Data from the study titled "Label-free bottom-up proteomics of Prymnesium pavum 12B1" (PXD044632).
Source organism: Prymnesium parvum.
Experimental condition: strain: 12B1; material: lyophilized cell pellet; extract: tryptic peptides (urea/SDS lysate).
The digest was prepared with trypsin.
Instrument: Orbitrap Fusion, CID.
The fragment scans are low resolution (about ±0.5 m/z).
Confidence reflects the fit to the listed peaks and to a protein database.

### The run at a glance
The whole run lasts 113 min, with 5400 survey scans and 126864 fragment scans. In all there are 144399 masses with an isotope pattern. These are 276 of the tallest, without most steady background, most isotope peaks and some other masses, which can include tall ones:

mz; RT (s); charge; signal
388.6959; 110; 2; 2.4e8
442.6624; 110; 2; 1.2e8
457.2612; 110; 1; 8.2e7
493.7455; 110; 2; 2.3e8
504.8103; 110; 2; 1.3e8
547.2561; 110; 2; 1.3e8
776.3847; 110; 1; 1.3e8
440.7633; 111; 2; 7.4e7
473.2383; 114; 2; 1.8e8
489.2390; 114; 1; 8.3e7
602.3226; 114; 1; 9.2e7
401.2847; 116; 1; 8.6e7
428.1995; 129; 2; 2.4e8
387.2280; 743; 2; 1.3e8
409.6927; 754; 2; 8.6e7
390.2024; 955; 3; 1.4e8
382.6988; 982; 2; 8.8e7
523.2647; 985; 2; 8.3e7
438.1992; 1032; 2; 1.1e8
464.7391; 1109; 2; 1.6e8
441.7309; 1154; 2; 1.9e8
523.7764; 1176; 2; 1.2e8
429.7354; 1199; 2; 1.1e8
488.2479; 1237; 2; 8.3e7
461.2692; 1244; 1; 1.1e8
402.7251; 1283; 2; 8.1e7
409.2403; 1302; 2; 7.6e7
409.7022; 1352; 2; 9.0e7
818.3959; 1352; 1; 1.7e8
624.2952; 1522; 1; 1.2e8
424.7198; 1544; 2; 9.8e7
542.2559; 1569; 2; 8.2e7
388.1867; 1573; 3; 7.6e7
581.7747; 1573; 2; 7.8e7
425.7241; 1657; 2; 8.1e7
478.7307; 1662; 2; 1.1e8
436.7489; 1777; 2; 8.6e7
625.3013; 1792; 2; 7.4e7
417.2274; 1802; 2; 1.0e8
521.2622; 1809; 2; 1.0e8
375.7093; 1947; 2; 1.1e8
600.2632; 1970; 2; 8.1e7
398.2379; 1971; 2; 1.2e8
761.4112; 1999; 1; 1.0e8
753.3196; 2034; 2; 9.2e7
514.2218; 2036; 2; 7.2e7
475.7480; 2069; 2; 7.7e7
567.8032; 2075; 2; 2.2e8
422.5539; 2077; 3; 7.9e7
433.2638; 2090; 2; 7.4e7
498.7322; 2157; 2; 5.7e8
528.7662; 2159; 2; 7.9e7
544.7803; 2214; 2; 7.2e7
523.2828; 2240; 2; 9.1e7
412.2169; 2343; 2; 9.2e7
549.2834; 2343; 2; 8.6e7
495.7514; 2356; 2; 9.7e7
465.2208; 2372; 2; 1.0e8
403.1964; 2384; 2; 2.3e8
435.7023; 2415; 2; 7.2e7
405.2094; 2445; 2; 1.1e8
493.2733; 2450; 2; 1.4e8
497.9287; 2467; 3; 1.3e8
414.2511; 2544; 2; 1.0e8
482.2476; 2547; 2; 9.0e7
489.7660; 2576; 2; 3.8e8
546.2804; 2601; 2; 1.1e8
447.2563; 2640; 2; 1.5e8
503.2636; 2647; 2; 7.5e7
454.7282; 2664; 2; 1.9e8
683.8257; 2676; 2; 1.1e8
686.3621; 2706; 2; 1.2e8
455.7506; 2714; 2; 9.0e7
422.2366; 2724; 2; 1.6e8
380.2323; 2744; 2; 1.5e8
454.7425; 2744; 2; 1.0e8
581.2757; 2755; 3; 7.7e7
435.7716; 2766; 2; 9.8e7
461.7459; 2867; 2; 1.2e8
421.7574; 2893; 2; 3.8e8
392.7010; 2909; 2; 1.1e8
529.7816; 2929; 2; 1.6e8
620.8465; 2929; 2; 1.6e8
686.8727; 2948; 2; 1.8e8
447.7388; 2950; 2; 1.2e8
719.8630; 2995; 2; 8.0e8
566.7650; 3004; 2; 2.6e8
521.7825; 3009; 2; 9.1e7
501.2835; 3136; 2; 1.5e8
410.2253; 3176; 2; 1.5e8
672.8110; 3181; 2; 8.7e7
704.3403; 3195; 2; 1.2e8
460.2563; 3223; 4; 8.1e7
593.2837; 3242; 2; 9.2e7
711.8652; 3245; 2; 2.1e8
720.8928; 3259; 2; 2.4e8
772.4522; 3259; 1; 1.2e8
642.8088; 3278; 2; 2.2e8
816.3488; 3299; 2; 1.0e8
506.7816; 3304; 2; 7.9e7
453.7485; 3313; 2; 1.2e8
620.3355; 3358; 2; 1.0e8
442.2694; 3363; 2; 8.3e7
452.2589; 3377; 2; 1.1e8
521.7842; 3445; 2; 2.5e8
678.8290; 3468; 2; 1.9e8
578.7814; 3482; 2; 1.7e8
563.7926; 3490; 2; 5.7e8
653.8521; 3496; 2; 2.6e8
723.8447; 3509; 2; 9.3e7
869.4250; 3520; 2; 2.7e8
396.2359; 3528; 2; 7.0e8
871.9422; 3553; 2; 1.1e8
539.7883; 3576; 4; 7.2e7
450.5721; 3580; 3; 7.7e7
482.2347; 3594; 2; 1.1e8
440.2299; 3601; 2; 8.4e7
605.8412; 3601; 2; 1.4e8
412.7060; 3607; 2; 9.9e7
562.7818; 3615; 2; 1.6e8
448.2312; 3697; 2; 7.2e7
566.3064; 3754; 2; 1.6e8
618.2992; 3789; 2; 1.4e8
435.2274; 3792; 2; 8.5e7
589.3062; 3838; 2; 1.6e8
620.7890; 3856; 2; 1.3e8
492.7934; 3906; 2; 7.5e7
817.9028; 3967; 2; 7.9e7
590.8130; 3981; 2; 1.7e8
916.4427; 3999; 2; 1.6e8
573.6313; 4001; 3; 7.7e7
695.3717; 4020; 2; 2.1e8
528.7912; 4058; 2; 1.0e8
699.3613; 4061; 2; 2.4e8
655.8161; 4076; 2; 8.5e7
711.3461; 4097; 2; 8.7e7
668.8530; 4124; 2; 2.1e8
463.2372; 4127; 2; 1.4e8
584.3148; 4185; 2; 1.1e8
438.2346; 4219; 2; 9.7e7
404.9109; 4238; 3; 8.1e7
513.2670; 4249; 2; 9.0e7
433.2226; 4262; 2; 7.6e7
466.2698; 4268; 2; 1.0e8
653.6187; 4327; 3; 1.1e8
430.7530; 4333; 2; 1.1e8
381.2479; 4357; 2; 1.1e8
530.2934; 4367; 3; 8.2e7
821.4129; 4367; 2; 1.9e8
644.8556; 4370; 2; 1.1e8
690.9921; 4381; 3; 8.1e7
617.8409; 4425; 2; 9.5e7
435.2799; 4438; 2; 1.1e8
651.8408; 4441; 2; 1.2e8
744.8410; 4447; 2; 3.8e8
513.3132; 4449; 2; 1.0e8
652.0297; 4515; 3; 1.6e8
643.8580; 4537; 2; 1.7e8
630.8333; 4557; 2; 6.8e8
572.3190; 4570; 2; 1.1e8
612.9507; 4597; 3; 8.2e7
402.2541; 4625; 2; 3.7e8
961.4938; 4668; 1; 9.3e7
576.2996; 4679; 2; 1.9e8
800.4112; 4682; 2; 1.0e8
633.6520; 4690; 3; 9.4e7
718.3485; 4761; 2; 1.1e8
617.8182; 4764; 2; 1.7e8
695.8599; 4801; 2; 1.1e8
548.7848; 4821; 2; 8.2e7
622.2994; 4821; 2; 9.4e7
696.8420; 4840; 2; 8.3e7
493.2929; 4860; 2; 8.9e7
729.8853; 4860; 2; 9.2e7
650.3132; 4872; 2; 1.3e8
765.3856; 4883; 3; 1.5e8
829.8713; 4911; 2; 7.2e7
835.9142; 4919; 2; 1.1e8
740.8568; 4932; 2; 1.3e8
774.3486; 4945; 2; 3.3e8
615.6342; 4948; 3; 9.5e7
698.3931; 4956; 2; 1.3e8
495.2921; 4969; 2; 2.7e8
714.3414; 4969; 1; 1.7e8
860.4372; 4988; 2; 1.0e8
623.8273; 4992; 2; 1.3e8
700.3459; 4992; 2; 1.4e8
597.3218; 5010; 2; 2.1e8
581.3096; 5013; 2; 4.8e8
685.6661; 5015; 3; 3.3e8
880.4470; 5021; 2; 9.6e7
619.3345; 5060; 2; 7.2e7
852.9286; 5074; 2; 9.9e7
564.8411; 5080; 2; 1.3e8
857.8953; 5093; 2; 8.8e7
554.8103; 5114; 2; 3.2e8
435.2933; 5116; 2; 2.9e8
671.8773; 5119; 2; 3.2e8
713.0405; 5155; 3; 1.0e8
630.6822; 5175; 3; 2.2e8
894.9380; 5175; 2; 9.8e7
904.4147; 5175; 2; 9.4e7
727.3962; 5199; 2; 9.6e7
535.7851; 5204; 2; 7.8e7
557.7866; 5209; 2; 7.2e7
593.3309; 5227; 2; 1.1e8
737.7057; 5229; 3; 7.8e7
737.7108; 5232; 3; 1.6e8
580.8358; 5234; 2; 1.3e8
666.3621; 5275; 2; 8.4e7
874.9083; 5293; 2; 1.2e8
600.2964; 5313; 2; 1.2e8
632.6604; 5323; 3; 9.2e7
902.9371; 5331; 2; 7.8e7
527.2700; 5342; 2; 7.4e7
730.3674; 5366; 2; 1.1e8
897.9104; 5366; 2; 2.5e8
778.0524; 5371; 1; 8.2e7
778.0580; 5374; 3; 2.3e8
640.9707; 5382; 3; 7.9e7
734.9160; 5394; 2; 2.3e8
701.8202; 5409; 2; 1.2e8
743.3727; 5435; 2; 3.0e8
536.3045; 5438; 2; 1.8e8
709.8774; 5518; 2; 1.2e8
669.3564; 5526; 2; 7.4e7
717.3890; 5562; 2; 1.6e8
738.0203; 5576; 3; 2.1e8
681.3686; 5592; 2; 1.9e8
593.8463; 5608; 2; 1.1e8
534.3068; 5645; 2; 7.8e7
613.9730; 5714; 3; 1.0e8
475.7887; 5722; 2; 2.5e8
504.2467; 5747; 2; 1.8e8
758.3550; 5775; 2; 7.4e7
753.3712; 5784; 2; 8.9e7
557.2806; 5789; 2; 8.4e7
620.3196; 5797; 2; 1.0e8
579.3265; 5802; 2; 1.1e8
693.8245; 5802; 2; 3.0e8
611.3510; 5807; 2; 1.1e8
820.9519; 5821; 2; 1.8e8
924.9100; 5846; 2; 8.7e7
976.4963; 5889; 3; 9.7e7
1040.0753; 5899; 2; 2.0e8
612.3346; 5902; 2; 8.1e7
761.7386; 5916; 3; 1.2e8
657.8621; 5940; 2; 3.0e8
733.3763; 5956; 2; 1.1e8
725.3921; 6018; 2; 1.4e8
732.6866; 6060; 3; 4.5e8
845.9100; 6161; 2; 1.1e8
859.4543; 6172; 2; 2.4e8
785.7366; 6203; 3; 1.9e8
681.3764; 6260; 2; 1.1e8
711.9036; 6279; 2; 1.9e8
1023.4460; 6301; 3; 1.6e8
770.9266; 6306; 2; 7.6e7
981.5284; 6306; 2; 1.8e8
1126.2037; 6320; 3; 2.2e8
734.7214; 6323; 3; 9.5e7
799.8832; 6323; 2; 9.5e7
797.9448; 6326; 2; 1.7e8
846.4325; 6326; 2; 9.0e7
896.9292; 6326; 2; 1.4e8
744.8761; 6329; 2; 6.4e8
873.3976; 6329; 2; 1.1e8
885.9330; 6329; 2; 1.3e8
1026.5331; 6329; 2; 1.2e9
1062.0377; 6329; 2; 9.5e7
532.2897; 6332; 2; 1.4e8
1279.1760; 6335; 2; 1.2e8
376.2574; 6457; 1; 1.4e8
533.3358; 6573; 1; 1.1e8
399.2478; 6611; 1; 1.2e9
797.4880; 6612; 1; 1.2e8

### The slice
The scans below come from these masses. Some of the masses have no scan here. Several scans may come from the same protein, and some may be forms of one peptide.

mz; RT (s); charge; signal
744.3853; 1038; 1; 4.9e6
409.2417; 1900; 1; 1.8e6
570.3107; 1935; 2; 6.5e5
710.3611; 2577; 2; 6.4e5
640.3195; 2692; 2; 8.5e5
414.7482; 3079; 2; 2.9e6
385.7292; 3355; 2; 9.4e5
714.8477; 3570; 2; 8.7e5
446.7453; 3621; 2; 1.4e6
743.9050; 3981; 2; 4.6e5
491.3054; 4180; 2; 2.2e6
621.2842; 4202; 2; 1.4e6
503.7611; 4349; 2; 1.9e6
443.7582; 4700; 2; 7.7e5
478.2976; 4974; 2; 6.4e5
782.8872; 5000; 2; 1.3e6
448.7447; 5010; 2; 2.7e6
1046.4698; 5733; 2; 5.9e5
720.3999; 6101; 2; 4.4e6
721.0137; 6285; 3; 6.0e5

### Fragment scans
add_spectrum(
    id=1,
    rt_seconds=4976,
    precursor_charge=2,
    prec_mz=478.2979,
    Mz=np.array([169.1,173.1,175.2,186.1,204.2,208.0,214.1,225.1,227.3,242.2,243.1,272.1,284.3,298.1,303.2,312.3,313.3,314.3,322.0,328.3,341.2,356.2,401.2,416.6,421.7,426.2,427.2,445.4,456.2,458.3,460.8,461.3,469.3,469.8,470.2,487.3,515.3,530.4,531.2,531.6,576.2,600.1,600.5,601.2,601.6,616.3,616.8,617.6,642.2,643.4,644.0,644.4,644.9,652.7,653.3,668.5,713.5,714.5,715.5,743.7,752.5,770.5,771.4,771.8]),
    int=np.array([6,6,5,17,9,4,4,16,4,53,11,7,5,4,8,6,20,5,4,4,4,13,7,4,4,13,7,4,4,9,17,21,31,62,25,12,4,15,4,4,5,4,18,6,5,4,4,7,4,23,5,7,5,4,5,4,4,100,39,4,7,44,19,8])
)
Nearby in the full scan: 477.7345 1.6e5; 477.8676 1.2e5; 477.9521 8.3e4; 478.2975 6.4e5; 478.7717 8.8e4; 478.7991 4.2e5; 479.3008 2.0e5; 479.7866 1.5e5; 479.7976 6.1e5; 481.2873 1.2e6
What it could be:
- GQGLLAIVGK - near certain, 98%
Protein: Prenylcysteine lyase domain-containing protein (AB1Y20_020504, A0AB34JZI9)
Annotation: y(2) at 204.2; y(3) at 303.2; y(5) at 487.3; y(6) at 600.5; y(7) at 713.5; y(8) at 770.5; b(3) at 243.1; b(4) at 356.2; b(7) at 653.3; b(8) at 752.5; b(2)-NH3 at 169.1; b(3)-H2O at 225.1; a(4) at 328.3; b(2) or y(2)-H2O at 186.1; y(8) isotope at 771.4

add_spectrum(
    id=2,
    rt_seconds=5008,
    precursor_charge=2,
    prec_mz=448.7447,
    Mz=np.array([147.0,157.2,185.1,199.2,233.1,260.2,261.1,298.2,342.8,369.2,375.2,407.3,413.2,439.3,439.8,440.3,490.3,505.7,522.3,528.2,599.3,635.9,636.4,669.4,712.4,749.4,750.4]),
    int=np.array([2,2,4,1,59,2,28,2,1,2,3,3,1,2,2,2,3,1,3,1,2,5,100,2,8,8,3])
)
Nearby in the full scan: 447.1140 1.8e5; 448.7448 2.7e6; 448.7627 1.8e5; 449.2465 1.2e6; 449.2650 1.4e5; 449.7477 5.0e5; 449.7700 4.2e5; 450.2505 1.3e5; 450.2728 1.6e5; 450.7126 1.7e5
What it could be:
- FINDFLK - near certain, 99%
Protein: Calmodulin (AB1Y20_018099, A0AB34JND5)
Annotation: y(1) at 147.0; y(2) at 260.2; y(3) at 407.3; y(4) at 522.3; y(5) at 636.4; y(6) at 749.4; b(2) at 261.1; b(3) at 375.2; b(4) at 490.3; b(6) at 750.4; a(2) at 233.1

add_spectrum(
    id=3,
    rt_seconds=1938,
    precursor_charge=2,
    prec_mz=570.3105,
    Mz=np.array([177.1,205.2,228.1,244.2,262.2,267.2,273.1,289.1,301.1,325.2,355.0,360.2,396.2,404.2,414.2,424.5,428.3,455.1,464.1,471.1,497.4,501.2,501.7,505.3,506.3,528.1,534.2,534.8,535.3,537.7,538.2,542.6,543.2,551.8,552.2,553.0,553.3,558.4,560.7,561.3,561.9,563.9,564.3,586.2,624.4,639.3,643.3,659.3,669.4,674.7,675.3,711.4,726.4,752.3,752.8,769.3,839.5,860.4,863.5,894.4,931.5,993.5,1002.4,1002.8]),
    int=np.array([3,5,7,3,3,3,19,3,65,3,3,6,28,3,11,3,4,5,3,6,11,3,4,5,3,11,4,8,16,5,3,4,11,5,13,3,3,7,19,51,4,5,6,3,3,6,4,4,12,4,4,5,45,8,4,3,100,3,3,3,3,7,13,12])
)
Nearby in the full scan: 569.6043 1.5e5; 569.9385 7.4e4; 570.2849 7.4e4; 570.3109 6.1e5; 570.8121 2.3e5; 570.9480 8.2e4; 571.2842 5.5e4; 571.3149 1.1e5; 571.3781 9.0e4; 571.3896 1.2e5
What it could be:
- HYLGPAPASVK - near certain, 99%
Protein: 6-phosphofructo-2-kinase domain-containing protein (AB1Y20_020485, A0AB34JXP8)
Annotation: y(4) at 404.2; y(7) at 669.4; y(8) at 726.4; y(9) at 839.5; y(10) at 1002.4; b(2) at 301.1; b(3) at 414.2; b(4) at 471.1; b(6) at 639.3; b(9) at 894.4; b(10) at 993.5; b(10)^2+ at 497.4; y(2)-H2O at 228.1; b(3)-H2O at 396.2; a(2) at 273.1; precursor-H2O^2+ at 561.3

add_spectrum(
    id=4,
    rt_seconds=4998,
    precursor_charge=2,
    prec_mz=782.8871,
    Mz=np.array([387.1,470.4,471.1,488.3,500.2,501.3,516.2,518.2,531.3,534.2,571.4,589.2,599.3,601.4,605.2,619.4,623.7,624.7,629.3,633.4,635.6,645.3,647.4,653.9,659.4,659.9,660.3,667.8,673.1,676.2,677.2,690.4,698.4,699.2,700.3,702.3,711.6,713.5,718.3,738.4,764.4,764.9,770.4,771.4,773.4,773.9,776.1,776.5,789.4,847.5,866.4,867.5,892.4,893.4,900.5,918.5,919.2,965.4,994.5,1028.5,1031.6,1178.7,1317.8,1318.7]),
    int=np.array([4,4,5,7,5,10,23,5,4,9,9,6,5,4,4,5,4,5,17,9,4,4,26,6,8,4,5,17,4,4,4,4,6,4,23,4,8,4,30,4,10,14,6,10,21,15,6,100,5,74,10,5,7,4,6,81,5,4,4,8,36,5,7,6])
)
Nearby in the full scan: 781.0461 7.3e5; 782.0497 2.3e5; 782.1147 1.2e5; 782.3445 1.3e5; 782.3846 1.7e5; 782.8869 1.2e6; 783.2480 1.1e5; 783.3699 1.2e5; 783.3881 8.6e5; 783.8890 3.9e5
What it could be:
- EEAGFIAAPTFQGAR - very likely, 90%
Protein: Pre-mRNA-splicing factor SYF1 (AB1Y20_008438, A0AB34ITK0)
Annotation: y(7) at 776.5; y(8) at 847.5; y(9) at 918.5; y(10) at 1031.6; y(11) at 1178.7; y(13)^2+ at 653.9; b(4) at 387.1; b(5) at 534.2; b(6) at 647.4; b(8) at 789.4; y(9)-H2O at 900.5; b(5)-H2O at 516.2; b(6)-H2O at 629.3; b(7)-H2O at 700.3; b(8)-H2O at 771.4; a(6) at 619.4; a(7) at 690.4; b(7) or y(14)^2+ at 718.3; precursor-H2O^2+ at 773.9

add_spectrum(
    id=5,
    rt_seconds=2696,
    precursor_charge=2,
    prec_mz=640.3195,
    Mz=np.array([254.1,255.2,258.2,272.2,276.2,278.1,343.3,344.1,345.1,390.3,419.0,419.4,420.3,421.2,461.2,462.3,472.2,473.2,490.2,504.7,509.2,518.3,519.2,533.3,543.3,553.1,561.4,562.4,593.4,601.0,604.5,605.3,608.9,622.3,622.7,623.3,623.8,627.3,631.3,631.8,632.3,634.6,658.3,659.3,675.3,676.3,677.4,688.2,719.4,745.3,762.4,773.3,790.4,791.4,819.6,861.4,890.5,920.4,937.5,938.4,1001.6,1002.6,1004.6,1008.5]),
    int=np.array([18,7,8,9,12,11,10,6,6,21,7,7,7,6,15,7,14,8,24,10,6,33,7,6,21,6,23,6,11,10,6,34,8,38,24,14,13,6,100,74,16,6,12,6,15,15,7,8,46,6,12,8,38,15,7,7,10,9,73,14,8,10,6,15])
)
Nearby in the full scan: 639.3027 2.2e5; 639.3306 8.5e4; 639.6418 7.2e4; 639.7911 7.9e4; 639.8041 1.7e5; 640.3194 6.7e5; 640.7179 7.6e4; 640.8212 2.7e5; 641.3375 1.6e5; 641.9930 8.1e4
What it could be:
- GTIAFANSGANTR - near certain, 99%
Protein: Peptidyl-prolyl cis-trans isomerase (AB1Y20_002987, A0AB34J9J4)
Annotation: y(2) at 276.2; y(3) at 390.3; y(4) at 461.2; y(5) at 518.3; y(6) at 605.3; y(7) at 719.4; y(8) at 790.4; y(9) at 937.5; y(10) at 1008.5; y(10)^2+ at 504.7; b(3) at 272.2; b(4) at 343.3; b(5) at 490.2; b(7) at 675.3; b(8) at 762.4; b(10) at 890.5; b(11) at 1004.6; y(2)-H2O at 258.2; y(8)-NH3 at 773.3; b(3)-H2O at 254.1; b(5)-H2O at 472.2; b(6)-H2O at 543.3; b(7)-NH3 at 658.3; b(8)-NH3 at 745.3; a(6) at 533.3; b(6) or y(11)^2+ at 561.4; precursor-H2O^2+ at 631.3; y(5) isotope at 519.2; b(7)-NH3 isotope at 659.3; y(8) isotope at 791.4; y(9) isotope at 938.4

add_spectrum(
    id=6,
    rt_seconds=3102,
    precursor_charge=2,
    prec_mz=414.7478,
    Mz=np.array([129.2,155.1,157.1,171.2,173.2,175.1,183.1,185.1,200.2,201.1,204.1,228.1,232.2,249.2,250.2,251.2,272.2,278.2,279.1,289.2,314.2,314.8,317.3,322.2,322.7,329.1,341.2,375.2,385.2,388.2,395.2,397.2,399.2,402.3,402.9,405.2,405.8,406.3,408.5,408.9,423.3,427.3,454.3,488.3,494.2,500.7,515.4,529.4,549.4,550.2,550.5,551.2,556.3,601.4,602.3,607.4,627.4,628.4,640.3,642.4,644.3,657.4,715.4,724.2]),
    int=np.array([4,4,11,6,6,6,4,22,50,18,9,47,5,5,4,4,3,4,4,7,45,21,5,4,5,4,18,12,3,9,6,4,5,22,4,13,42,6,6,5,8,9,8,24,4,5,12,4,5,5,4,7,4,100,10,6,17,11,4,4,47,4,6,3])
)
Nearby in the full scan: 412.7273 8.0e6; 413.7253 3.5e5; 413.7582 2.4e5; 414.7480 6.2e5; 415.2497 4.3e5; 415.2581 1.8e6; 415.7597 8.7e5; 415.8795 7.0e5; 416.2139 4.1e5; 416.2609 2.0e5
What it could be:
- LAELLNR - very likely, 90%
- LAEILNR - long shot, 5%
Mass alone cannot separate the I and L versions.
Protein: Pre-mRNA-splicing factor SYF1 (AB1Y20_008438, A0AB34ITK0)
Annotation for the leading candidate: y(1) at 175.1; y(2) at 289.2; y(3) at 402.3; y(4) at 515.4; y(5) at 644.3; y(6) at 715.4; b(2) at 185.1; b(3) at 314.2; b(4) at 427.3; y(2)-NH3 at 272.2; y(5)-NH3 at 627.4; a(2) or y(1)-H2O at 157.1; precursor-H2O^2+ at 405.8

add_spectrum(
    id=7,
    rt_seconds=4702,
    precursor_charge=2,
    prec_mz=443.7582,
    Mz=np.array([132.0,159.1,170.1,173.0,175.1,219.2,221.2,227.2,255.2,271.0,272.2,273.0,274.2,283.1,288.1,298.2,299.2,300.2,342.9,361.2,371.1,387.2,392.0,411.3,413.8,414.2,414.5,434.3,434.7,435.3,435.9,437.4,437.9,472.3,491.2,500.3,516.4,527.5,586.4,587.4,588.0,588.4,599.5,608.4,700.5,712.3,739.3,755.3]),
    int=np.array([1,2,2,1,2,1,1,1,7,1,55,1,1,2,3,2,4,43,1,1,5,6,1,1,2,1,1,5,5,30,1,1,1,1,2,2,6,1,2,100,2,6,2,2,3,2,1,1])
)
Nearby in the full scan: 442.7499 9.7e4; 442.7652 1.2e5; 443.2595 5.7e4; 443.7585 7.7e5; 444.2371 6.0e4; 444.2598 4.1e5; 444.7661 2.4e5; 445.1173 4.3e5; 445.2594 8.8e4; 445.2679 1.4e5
What it could be:
- WIAEVLR - near certain, 99%
Protein: 6-phosphofructo-2-kinase domain-containing protein (AB1Y20_020485, A0AB34JXP8)
Annotation: y(1) at 175.1; y(2) at 288.1; y(3) at 387.2; y(4) at 516.4; y(5) at 587.4; y(6) at 700.5; b(2) at 300.2; b(3) at 371.1; b(4) at 500.3; b(5) at 599.5; a(2) at 272.2; precursor-H2O^2+ at 434.7

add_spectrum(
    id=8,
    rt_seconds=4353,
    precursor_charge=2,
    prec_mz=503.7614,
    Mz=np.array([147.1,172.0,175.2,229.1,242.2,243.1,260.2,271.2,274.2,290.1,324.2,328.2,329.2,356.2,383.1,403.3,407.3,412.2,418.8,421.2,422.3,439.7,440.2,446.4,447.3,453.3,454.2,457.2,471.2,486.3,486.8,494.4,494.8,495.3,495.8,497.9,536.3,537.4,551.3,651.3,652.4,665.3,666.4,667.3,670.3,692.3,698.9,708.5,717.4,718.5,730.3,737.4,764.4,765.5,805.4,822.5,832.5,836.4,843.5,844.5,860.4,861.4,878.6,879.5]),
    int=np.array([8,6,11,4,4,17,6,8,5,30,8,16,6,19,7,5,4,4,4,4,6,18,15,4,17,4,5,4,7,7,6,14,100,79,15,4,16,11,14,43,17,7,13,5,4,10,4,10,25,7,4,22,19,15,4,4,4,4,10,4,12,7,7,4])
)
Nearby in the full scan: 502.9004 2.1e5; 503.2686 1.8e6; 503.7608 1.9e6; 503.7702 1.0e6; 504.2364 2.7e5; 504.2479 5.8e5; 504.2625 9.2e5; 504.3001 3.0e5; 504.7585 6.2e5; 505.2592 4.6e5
What it could be:
- AGNLDEFIK - near certain, 99%
Protein: Calmodulin (AB1Y20_018099, A0AB34JND5)
Annotation: y(1) at 147.1; y(2) at 260.2; y(3) at 407.3; y(4) at 536.3; y(5) at 651.3; y(6) at 764.4; y(7) at 878.6; y(7)^2+ at 439.7; b(3) at 243.1; b(4) at 356.2; b(5) at 471.2; b(8) at 860.4; y(2)-H2O at 242.2; b(5)-H2O at 453.3; b(5)-NH3 at 454.2; b(7)-NH3 at 730.3; b(8)-NH3 at 843.5; a(4) at 328.2; a(8) at 832.5; precursor-H2O^2+ at 494.8; y(5) isotope at 652.4; b(8)-NH3 isotope at 844.5; y(7) isotope at 879.5

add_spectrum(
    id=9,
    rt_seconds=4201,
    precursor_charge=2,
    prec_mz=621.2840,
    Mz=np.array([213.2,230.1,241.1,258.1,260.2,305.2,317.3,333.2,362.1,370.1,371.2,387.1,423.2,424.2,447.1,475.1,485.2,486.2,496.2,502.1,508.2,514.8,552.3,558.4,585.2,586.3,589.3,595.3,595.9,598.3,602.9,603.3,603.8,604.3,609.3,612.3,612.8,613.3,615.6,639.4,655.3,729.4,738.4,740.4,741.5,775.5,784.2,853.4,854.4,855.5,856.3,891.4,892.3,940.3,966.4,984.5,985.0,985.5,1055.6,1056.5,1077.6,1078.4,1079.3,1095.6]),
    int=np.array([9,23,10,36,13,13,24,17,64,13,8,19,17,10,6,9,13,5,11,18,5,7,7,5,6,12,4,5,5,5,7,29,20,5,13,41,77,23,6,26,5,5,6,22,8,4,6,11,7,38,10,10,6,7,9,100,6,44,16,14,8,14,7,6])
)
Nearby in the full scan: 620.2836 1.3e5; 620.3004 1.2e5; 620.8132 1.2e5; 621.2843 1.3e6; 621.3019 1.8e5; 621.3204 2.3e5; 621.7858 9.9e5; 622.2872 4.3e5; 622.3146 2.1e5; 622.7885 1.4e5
What it could be:
- WAEDTSEYLK - near certain, 99%
Protein: Calmodulin (AB1Y20_018099, A0AB34JND5)
Annotation: y(2) at 260.2; y(3) at 423.2; y(4) at 552.3; y(5) at 639.4; y(6) at 740.4; y(7) at 855.5; y(8) at 984.5; y(9) at 1055.6; b(2) at 258.1; b(3) at 387.1; b(4) at 502.1; b(5) at 603.3; b(9) at 1095.6; y(8)-H2O at 966.4; b(5)-H2O at 585.2; b(9)-H2O at 1077.6; a(2) at 230.1; precursor-H2O^2+ at 612.3; y(6) isotope at 741.5; y(7) isotope at 856.3

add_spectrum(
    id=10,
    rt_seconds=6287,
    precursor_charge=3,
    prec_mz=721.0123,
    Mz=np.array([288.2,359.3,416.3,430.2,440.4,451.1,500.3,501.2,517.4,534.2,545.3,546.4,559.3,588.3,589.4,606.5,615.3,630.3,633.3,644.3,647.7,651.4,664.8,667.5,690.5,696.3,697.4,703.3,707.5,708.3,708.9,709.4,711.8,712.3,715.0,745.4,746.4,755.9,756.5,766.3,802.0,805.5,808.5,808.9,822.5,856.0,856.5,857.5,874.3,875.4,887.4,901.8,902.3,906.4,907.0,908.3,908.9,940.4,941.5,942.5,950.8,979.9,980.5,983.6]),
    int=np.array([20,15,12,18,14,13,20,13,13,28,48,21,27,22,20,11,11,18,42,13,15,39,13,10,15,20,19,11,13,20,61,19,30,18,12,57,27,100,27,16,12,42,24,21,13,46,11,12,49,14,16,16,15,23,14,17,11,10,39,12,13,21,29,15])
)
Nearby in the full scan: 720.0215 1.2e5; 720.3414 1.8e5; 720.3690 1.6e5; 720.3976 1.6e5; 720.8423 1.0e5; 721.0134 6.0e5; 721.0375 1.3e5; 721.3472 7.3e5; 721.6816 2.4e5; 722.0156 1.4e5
What it could be:
- SDFTTVGELHSIEDAEAALR - near certain, 99%
Protein: Calmodulin (AB1Y20_018099, A0AB34JND5)
Annotation: y(2) at 288.2; y(3) at 359.3; y(4) at 430.2; y(5) at 559.3; y(6) at 630.3; y(7) at 745.4; y(8) at 874.3; y(11)^2+ at 606.5; y(14)^2+ at 755.9; y(15)^2+ at 805.5; y(16)^2+ at 856.0; y(17)^2+ at 906.4; y(18)^2+ at 979.9; b(4) at 451.1; b(6) at 651.4; b(7) at 708.3; b(12)^2+ at 644.3; b(13)^2+ at 708.9; b(14)^2+ at 766.3; b(15)^2+ at 802.0; b(17)^2+ at 901.8; b(5)-H2O at 534.2; b(6)-H2O at 633.3; b(16)-H2O^2+ or y(8)-NH3 at 857.5; y(7) isotope at 746.4; y(8) isotope at 875.4

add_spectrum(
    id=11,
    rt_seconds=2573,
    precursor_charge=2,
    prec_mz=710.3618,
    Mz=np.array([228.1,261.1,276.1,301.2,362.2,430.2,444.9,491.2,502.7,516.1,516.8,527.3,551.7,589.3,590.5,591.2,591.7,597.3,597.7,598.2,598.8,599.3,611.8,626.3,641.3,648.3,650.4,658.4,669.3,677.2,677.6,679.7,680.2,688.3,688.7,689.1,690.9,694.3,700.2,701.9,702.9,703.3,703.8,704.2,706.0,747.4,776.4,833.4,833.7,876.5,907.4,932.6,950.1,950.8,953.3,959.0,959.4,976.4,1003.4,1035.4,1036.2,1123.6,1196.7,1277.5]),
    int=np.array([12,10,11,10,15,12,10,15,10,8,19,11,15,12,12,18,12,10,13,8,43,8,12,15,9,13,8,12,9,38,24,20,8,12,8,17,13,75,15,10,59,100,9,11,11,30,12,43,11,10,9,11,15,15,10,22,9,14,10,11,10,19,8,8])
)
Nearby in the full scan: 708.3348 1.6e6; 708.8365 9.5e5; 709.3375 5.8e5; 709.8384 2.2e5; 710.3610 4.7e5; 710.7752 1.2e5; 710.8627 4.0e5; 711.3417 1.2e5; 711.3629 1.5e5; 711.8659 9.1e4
What it could be: not identified

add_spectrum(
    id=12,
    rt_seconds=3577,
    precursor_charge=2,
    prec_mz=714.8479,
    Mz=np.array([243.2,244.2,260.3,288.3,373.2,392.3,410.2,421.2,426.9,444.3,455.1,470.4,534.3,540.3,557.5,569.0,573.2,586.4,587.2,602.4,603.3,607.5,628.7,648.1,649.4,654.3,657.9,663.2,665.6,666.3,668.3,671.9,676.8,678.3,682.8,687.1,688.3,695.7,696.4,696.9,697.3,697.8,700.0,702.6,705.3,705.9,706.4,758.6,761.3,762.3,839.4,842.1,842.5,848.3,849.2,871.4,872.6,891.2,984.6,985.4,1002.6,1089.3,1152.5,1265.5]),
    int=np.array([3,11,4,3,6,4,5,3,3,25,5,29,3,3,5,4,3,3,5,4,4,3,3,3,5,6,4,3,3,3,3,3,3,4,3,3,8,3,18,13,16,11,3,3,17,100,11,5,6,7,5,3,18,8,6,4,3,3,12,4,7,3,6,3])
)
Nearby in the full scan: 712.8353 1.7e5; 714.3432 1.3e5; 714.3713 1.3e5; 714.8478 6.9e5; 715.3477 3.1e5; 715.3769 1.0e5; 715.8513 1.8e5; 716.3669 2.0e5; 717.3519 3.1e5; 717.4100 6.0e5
What it could be:
- QPGGSDENAEALLK - near certain, 99%
Protein: 6-phosphofructo-2-kinase domain-containing protein (AB1Y20_020485, A0AB34JXP8)
Annotation: y(2) at 260.3; y(3) at 373.2; y(4) at 444.3; y(5) at 573.2; y(7) at 758.6; y(9) at 1002.6; y(2)-NH3 at 243.2; y(9)-H2O at 984.6; b(5)-NH3 at 410.2; b(7)-NH3 at 654.3; b(9)-NH3 at 839.4; b(12)-NH3 at 1152.5; b(13)-NH3 at 1265.5; precursor-H2O^2+ at 705.9

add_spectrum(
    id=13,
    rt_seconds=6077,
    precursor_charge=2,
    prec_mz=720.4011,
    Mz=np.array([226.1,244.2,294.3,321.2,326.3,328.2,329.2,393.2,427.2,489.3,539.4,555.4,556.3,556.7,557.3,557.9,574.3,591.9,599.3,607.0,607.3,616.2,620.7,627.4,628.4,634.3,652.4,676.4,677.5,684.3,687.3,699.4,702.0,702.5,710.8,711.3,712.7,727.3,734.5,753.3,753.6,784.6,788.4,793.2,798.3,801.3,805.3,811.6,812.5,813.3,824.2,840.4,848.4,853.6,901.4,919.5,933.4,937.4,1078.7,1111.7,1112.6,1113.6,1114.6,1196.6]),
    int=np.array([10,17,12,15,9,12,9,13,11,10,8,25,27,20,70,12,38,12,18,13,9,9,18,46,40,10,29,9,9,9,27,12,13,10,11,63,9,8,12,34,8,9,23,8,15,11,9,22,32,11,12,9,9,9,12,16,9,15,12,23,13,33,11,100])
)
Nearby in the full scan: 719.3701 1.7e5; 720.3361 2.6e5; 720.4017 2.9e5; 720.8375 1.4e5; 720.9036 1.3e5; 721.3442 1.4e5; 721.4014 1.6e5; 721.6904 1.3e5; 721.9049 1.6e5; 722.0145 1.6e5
What it could be:
- AWAPLLTLPSQSR - near certain, 99%
Protein: Protein xylosyltransferase (AB1Y20_022637, A0AB34JJE9)
Annotation: y(5) at 574.3; y(6) at 687.3; y(7) at 788.4; y(8) at 901.4; y(10) at 1111.7; y(11)^2+ at 591.9; b(5) at 539.4; b(6) at 652.4; b(7) at 753.3; y(2)-H2O at 244.2; y(5)-NH3 at 557.3; b(6)-H2O at 634.3; b(8)-H2O at 848.4; y(5)-H2O or y(10)^2+ at 556.3; precursor-H2O^2+ at 711.3; y(10) isotope at 1112.6

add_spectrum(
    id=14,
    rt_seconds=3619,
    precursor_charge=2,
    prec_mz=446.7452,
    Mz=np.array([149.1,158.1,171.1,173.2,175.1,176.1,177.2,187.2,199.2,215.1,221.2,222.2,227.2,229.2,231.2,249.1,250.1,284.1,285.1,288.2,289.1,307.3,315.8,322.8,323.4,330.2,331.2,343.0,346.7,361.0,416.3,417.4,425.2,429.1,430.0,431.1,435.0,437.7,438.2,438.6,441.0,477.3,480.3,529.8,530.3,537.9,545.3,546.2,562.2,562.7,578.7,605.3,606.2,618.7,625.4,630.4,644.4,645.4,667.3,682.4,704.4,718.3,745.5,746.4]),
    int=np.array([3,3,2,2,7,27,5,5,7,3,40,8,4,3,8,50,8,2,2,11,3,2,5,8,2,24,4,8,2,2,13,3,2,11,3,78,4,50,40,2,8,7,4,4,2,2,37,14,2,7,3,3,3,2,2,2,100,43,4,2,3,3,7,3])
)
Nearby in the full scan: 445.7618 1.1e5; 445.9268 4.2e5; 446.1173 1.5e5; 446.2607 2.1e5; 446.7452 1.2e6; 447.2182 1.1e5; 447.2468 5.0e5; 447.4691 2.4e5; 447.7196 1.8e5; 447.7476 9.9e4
What it could be:
- FTVEQLR - near certain, 99%
Protein: Calmodulin (AB1Y20_018099, A0AB34JND5)
Annotation: y(1) at 175.1; y(2) at 288.2; y(3) at 416.3; y(4) at 545.3; y(5) at 644.4; y(5)^2+ at 322.8; y(6) at 745.5; b(2) at 249.1; b(4) at 477.3; b(5) at 605.3; b(6) at 718.3; y(1)-NH3 at 158.1; b(2)-H2O at 231.2; b(3)-H2O at 330.2; a(2) at 221.2; precursor-H2O^2+ at 437.7; y(3) isotope at 417.4; y(4) isotope at 546.2; y(5) isotope at 645.4; y(6) isotope at 746.4

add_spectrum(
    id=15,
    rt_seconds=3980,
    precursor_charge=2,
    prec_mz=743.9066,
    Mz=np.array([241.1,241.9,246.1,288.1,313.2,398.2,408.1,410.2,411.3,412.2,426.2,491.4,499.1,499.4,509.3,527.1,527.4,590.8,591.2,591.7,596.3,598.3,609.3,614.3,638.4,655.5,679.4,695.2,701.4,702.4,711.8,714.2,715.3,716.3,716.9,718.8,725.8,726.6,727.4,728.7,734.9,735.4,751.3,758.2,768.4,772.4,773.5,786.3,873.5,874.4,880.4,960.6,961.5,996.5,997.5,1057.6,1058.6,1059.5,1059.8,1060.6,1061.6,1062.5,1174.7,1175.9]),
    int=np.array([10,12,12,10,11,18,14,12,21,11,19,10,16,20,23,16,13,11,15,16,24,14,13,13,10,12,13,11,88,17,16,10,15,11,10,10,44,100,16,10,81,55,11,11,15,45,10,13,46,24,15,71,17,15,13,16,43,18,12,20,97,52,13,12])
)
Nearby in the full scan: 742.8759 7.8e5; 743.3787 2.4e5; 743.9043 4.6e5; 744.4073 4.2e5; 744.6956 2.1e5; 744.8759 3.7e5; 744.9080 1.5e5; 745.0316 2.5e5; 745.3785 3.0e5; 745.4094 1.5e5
What it could be:
- PGSALTSTAPIGSSLK - near certain, 99%
Protein: 6-phosphofructo-2-kinase domain-containing protein (AB1Y20_020485, A0AB34JXP8)
Annotation: y(7) at 701.4; y(8) at 772.4; y(9) at 873.5; y(10) at 960.6; y(11) at 1061.6; y(12) at 1174.7; b(4) at 313.2; b(5) at 426.2; b(6) at 527.4; b(7) at 614.3; b(8) at 715.3; b(11) at 996.5; b(5)-H2O at 408.1; b(6)-H2O at 509.3; b(7)-H2O at 596.3; b(9)-H2O at 768.4; a(5) at 398.2; precursor-H2O^2+ at 734.9; y(7) isotope at 702.4; y(8) isotope at 773.5; y(9) isotope at 874.4; y(10) isotope at 961.5; y(11) isotope at 1062.5; y(12) isotope at 1175.9

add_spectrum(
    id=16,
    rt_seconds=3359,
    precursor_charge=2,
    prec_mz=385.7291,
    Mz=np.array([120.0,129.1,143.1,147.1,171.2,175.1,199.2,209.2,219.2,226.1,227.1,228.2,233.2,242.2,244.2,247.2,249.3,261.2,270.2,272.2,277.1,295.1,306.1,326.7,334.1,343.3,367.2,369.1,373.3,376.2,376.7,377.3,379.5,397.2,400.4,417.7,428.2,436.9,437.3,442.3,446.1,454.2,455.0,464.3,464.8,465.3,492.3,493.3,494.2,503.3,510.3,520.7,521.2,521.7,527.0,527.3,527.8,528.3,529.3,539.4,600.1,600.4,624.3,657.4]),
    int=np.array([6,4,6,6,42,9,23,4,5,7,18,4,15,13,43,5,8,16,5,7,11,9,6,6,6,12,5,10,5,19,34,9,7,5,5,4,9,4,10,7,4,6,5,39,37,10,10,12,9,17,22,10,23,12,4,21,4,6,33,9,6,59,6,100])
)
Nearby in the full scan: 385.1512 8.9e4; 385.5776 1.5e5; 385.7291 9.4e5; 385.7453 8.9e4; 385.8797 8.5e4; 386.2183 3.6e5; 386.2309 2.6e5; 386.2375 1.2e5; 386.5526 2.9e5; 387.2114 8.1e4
What it could be:
- LGAWVPK - near certain, 99%
Protein: 6-phosphofructo-2-kinase domain-containing protein (AB1Y20_020485, A0AB34JXP8)
Annotation: y(1) at 147.1; y(2) at 244.2; y(3) at 343.3; y(4) at 529.3; y(5) at 600.4; y(6) at 657.4; b(2) at 171.2; b(3) at 242.2; b(4) at 428.2; b(5) at 527.3; b(6) at 624.3; y(2)-NH3 at 227.1; a(2) at 143.1; precursor-H2O^2+ at 376.7

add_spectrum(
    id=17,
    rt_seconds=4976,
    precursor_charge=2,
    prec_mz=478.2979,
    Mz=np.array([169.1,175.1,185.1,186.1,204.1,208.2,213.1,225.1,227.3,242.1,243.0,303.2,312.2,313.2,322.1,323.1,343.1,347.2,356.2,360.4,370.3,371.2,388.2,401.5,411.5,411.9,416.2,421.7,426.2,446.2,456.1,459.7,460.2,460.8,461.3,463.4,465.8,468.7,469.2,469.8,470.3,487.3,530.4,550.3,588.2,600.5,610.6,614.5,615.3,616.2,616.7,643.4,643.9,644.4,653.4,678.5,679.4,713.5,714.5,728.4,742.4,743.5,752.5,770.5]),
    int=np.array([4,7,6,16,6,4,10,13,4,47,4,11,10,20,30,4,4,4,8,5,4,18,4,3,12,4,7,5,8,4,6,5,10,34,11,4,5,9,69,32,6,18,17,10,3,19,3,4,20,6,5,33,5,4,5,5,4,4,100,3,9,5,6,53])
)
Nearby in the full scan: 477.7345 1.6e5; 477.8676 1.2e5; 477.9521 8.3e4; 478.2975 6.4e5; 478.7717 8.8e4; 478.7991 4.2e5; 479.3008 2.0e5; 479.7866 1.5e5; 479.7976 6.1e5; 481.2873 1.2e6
Same precursor as scan 1 and at about the same time. Shared peaks include that scan's b(7), b(8), y(2), y(3), y(5), y(6), y(7) and y(8).
What it could be:
- GQGLLAIVGK - near certain, 99%
Protein: Prenylcysteine lyase domain-containing protein (AB1Y20_020504, A0AB34JZI9)
Annotation: y(2) at 204.1; y(3) at 303.2; y(5) at 487.3; y(6) at 600.5; y(7) at 713.5; y(8) at 770.5; b(2) at 186.1; b(4) at 356.2; b(7) at 653.4; b(8) at 752.5; b(2)-NH3 at 169.1; b(3)-H2O at 225.1; precursor-H2O^2+ at 469.8

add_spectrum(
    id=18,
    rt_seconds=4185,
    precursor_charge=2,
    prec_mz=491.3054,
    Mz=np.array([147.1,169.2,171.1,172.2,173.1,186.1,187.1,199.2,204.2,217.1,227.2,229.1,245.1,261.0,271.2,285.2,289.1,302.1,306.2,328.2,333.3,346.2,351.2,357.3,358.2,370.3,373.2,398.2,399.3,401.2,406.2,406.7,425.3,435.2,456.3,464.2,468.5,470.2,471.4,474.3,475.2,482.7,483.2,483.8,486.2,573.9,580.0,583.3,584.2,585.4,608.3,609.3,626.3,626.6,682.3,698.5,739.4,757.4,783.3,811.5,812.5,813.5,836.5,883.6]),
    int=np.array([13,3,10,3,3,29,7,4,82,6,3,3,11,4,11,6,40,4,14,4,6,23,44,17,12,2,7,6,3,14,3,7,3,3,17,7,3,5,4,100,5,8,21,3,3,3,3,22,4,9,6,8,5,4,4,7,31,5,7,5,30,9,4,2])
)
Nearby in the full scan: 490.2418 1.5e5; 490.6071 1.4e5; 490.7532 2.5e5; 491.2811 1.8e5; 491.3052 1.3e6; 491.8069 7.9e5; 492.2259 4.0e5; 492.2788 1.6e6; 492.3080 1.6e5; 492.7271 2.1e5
What it could be:
- VANLNIPLK - very likely, 90%
Protein: Calmodulin (AB1Y20_018099, A0AB34JND5)
Annotation: y(1) at 147.1; y(3) at 357.3; y(4) at 470.2; y(7) at 811.5; b(2) at 171.1; b(3) at 285.2; b(4) at 398.2; b(6)-NH3 at 608.3; precursor-NH3^2+ at 483.2

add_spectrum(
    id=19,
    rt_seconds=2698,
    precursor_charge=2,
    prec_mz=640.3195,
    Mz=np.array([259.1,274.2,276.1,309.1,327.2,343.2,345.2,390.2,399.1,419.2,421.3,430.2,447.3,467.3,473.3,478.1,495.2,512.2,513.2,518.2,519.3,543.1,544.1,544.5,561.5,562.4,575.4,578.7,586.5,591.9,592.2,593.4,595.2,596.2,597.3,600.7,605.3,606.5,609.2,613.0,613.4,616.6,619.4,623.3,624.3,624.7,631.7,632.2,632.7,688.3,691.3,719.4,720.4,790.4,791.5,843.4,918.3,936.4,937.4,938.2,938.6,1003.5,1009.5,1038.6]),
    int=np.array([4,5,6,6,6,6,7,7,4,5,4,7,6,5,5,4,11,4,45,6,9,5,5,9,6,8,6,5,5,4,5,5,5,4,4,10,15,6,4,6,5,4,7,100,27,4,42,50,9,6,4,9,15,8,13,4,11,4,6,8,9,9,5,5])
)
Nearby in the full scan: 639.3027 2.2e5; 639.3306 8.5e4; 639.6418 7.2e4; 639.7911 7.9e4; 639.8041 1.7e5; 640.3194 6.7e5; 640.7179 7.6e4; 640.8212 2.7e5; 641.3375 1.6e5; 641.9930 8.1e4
Same precursor as scan 5 and at about the same time. Shared peaks include that scan's b(4), y(2), y(3), y(6), y(7), y(8) and y(9).
What it could be:
- GTIAFANSGANTR - very likely, 90%
Protein: Peptidyl-prolyl cis-trans isomerase (AB1Y20_002987, A0AB34J9J4)
Annotation: y(2) at 276.1; y(3) at 390.2; y(6) at 605.3; y(7) at 719.4; y(8) at 790.4; y(9) at 937.4; b(4) at 343.2; a(9) at 791.5; precursor-H2O^2+ at 631.7; precursor-NH3^2+ at 632.2; y(6) isotope at 606.5

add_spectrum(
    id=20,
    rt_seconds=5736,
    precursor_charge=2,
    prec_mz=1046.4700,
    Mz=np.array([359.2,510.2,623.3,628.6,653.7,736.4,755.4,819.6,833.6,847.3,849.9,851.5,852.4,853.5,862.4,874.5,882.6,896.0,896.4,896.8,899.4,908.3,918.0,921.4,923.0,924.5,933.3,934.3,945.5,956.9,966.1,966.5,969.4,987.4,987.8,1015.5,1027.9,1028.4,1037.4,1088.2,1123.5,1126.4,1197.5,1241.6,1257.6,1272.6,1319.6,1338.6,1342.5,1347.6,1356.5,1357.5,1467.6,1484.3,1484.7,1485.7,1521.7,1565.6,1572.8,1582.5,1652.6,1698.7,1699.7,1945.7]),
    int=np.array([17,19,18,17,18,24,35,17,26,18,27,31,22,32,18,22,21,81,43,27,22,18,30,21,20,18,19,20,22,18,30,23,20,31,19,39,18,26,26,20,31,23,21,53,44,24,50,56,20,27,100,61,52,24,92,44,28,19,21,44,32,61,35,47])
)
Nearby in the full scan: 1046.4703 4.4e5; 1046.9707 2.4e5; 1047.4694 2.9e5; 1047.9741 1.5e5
What it could be:
- MYVTLQDDGSEDDLSYIK - near certain, 99%
Protein: 6-phosphofructo-2-kinase domain-containing protein (AB1Y20_020485, A0AB34JXP8)
Annotation: y(4) at 510.2; y(5) at 623.3; y(7) at 853.5; y(10) at 1126.4; y(11) at 1241.6; y(12) at 1356.5; y(13) at 1484.7; y(15) at 1698.7; y(15)^2+ at 849.9; y(16)^2+ at 899.4; b(6) at 736.4; b(7) at 851.5; b(8) at 966.1; b(14) at 1582.5; b(17) at 1945.7; b(14)-NH3 at 1565.6; b(15)-NH3 at 1652.6; precursor-H2O^2+ at 1037.4; b(7) isotope at 852.4; y(12) isotope at 1357.5; y(13) isotope at 1485.7; y(15) isotope at 1699.7

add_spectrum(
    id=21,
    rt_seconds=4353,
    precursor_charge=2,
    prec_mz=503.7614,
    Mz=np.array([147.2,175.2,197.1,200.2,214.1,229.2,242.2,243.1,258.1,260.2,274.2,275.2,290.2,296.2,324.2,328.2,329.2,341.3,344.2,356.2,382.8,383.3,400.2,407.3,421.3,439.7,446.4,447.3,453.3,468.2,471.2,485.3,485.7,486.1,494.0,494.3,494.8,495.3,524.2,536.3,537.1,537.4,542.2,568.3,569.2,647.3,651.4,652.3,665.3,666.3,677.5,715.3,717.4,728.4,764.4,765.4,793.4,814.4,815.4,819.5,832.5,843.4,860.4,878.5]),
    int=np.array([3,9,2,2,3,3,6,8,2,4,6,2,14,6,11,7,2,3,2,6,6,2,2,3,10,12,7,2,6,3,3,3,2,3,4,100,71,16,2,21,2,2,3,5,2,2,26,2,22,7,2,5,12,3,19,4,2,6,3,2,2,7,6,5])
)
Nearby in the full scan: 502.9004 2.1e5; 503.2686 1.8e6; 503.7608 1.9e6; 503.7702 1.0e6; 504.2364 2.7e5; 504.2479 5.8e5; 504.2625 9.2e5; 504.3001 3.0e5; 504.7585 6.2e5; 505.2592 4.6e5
Same precursor as scan 8 and at about the same time. Shared peaks include that scan's y(1), y(2), y(3), y(4), y(5), y(6), y(7) and y(7)^2+.
What it could be:
- AGNLDEFIK - near certain, 99%
Protein: Calmodulin (AB1Y20_018099, A0AB34JND5)
Annotation: y(1) at 147.2; y(2) at 260.2; y(3) at 407.3; y(4) at 536.3; y(5) at 651.4; y(6) at 764.4; y(6)^2+ at 382.8; y(7) at 878.5; y(7)^2+ at 439.7; y(8)^2+ at 468.2; b(3) at 243.1; b(4) at 356.2; b(5) at 471.2; y(2)-H2O at 242.2; b(5)-H2O at 453.3; b(8)-NH3 at 843.4; a(4) at 328.2; precursor-H2O^2+ at 494.3; y(5) isotope at 652.3; y(6) isotope at 765.4

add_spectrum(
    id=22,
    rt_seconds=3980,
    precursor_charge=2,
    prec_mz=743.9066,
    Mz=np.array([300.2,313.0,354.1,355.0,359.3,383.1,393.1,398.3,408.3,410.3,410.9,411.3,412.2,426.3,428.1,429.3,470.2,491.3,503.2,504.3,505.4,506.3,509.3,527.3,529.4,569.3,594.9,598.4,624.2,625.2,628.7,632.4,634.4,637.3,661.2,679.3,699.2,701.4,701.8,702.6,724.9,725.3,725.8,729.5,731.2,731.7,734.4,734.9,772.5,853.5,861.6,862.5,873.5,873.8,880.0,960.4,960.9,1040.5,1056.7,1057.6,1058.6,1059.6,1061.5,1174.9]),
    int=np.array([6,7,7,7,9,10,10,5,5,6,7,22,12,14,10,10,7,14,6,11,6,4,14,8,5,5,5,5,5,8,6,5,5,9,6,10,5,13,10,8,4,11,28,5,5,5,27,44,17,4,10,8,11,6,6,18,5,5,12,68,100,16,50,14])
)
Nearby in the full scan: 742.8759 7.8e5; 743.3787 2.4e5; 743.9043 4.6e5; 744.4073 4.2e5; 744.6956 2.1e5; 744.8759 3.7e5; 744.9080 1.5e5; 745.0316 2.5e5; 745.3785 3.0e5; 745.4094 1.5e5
The same precursor as scan 15 and at about the same time. Shared peaks include that scan's b(5), b(6), y(7), y(8), y(9), y(10), y(11) and y(12).
What it could be:
- PGSALTSTAPIGSSLK - very likely, 90%
Protein: 6-phosphofructo-2-kinase domain-containing protein (AB1Y20_020485, A0AB34JXP8)
Annotation: y(5) at 491.3; y(7) at 701.4; y(8) at 772.5; y(9) at 873.5; y(10) at 960.4; y(11) at 1061.5; y(12) at 1174.9; b(4) at 313.0; b(5) at 426.3; b(6) at 527.3; b(5)-H2O at 408.3; b(6)-H2O at 509.3; a(5) at 398.3; precursor-H2O^2+ at 734.9

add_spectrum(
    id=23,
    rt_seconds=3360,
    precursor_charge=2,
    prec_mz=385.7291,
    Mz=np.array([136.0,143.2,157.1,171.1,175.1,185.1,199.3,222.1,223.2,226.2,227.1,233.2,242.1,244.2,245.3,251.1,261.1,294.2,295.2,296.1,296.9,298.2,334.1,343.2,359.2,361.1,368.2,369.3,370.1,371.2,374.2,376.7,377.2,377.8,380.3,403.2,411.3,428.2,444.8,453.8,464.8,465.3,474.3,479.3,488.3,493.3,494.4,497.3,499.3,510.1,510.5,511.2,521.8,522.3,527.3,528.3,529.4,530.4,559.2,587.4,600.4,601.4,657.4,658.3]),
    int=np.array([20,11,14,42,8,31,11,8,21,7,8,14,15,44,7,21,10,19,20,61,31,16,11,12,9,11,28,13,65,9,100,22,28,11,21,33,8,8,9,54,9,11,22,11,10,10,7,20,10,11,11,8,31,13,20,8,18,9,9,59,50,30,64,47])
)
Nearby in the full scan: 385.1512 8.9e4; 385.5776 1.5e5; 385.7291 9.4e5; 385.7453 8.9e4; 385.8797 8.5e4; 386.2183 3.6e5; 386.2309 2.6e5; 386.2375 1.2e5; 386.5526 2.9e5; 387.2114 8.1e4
Same precursor as scan 16 and at about the same time. Recurring here: scan 16's b(3), b(4), b(5), y(2), y(3), y(4), y(5) and y(6).
What it could be:
- LGAWVPK - near certain, 99%
Protein: 6-phosphofructo-2-kinase domain-containing protein (AB1Y20_020485, A0AB34JXP8)
Annotation: y(2) at 244.2; y(3) at 343.2; y(4) at 529.4; y(5) at 600.4; y(6) at 657.4; b(2) at 171.1; b(3) at 242.1; b(4) at 428.2; b(5) at 527.3; y(2)-H2O at 226.2; y(2)-NH3 at 227.1; b(4)-NH3 at 411.3; a(2) at 143.2; precursor-H2O^2+ at 376.7; b(5) isotope at 528.3

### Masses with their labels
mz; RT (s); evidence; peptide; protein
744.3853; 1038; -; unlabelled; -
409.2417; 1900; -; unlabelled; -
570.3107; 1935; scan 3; HYLGPAPASVK; 6-phosphofructo-2-kinase domain-containing protein (A0AB34JXP8)
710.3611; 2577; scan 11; unlabelled; -
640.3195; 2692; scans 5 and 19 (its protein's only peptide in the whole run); GTIAFANSGANTR; Peptidyl-prolyl cis-trans isomerase (A0AB34J9J4) (rests on one peptide)
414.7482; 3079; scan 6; LAELLNR; Pre-mRNA-splicing factor SYF1 (A0AB34ITK0)
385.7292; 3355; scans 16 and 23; LGAWVPK; 6-phosphofructo-2-kinase domain-containing protein (A0AB34JXP8)
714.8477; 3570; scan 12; QPGGSDENAEALLK; 6-phosphofructo-2-kinase domain-containing protein (A0AB34JXP8)
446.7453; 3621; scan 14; FTVEQLR; Calmodulin (A0AB34JND5)
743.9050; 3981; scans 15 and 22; PGSALTSTAPIGSSLK; 6-phosphofructo-2-kinase domain-containing protein (A0AB34JXP8)
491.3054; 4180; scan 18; VANLNIPLK; Calmodulin (A0AB34JND5)
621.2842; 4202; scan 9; WAEDTSEYLK; Calmodulin (A0AB34JND5)
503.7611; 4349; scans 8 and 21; AGNLDEFIK; Calmodulin (A0AB34JND5)
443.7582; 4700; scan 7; WIAEVLR; 6-phosphofructo-2-kinase domain-containing protein (A0AB34JXP8)
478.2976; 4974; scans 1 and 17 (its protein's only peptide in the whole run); GQGLLAIVGK; Prenylcysteine lyase domain-containing protein (A0AB34JZI9) (rests on one peptide)
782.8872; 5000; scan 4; EEAGFIAAPTFQGAR; Pre-mRNA-splicing factor SYF1 (A0AB34ITK0)
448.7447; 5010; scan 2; FINDFLK; Calmodulin (A0AB34JND5)
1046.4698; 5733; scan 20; MYVTLQDDGSEDDLSYIK; 6-phosphofructo-2-kinase domain-containing protein (A0AB34JXP8)
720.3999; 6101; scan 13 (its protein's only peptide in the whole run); AWAPLLTLPSQSR; Protein xylosyltransferase (A0AB34JJE9) (rests on one peptide)
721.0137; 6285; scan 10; SDFTTVGELHSIEDAEAALR; Calmodulin (A0AB34JND5)

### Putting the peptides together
- Scans 2, 8, 9, 10, 14, 18 and 21: 6 peptides of Calmodulin (AB1Y20_018099, A0AB34JND5). These scans cover residues 70-85, 280-299, 387-395, 679-688 and 743-749 of its 1038 residues.
- Scans 3, 7, 12, 15, 16, 20, 22 and 23: 6 peptides of 6-phosphofructo-2-kinase domain-containing protein (AB1Y20_020485, A0AB34JXP8). These scans cover residues 2-17, 137-150, 220-226, 282-299, 367-373 and 626-636 of its 651 residues.
- Scans 4 and 6: 2 peptides of Pre-mRNA-splicing factor SYF1 (AB1Y20_008438, A0AB34ITK0). These scans cover residues 191-197 and 774-788 of its 861 residues.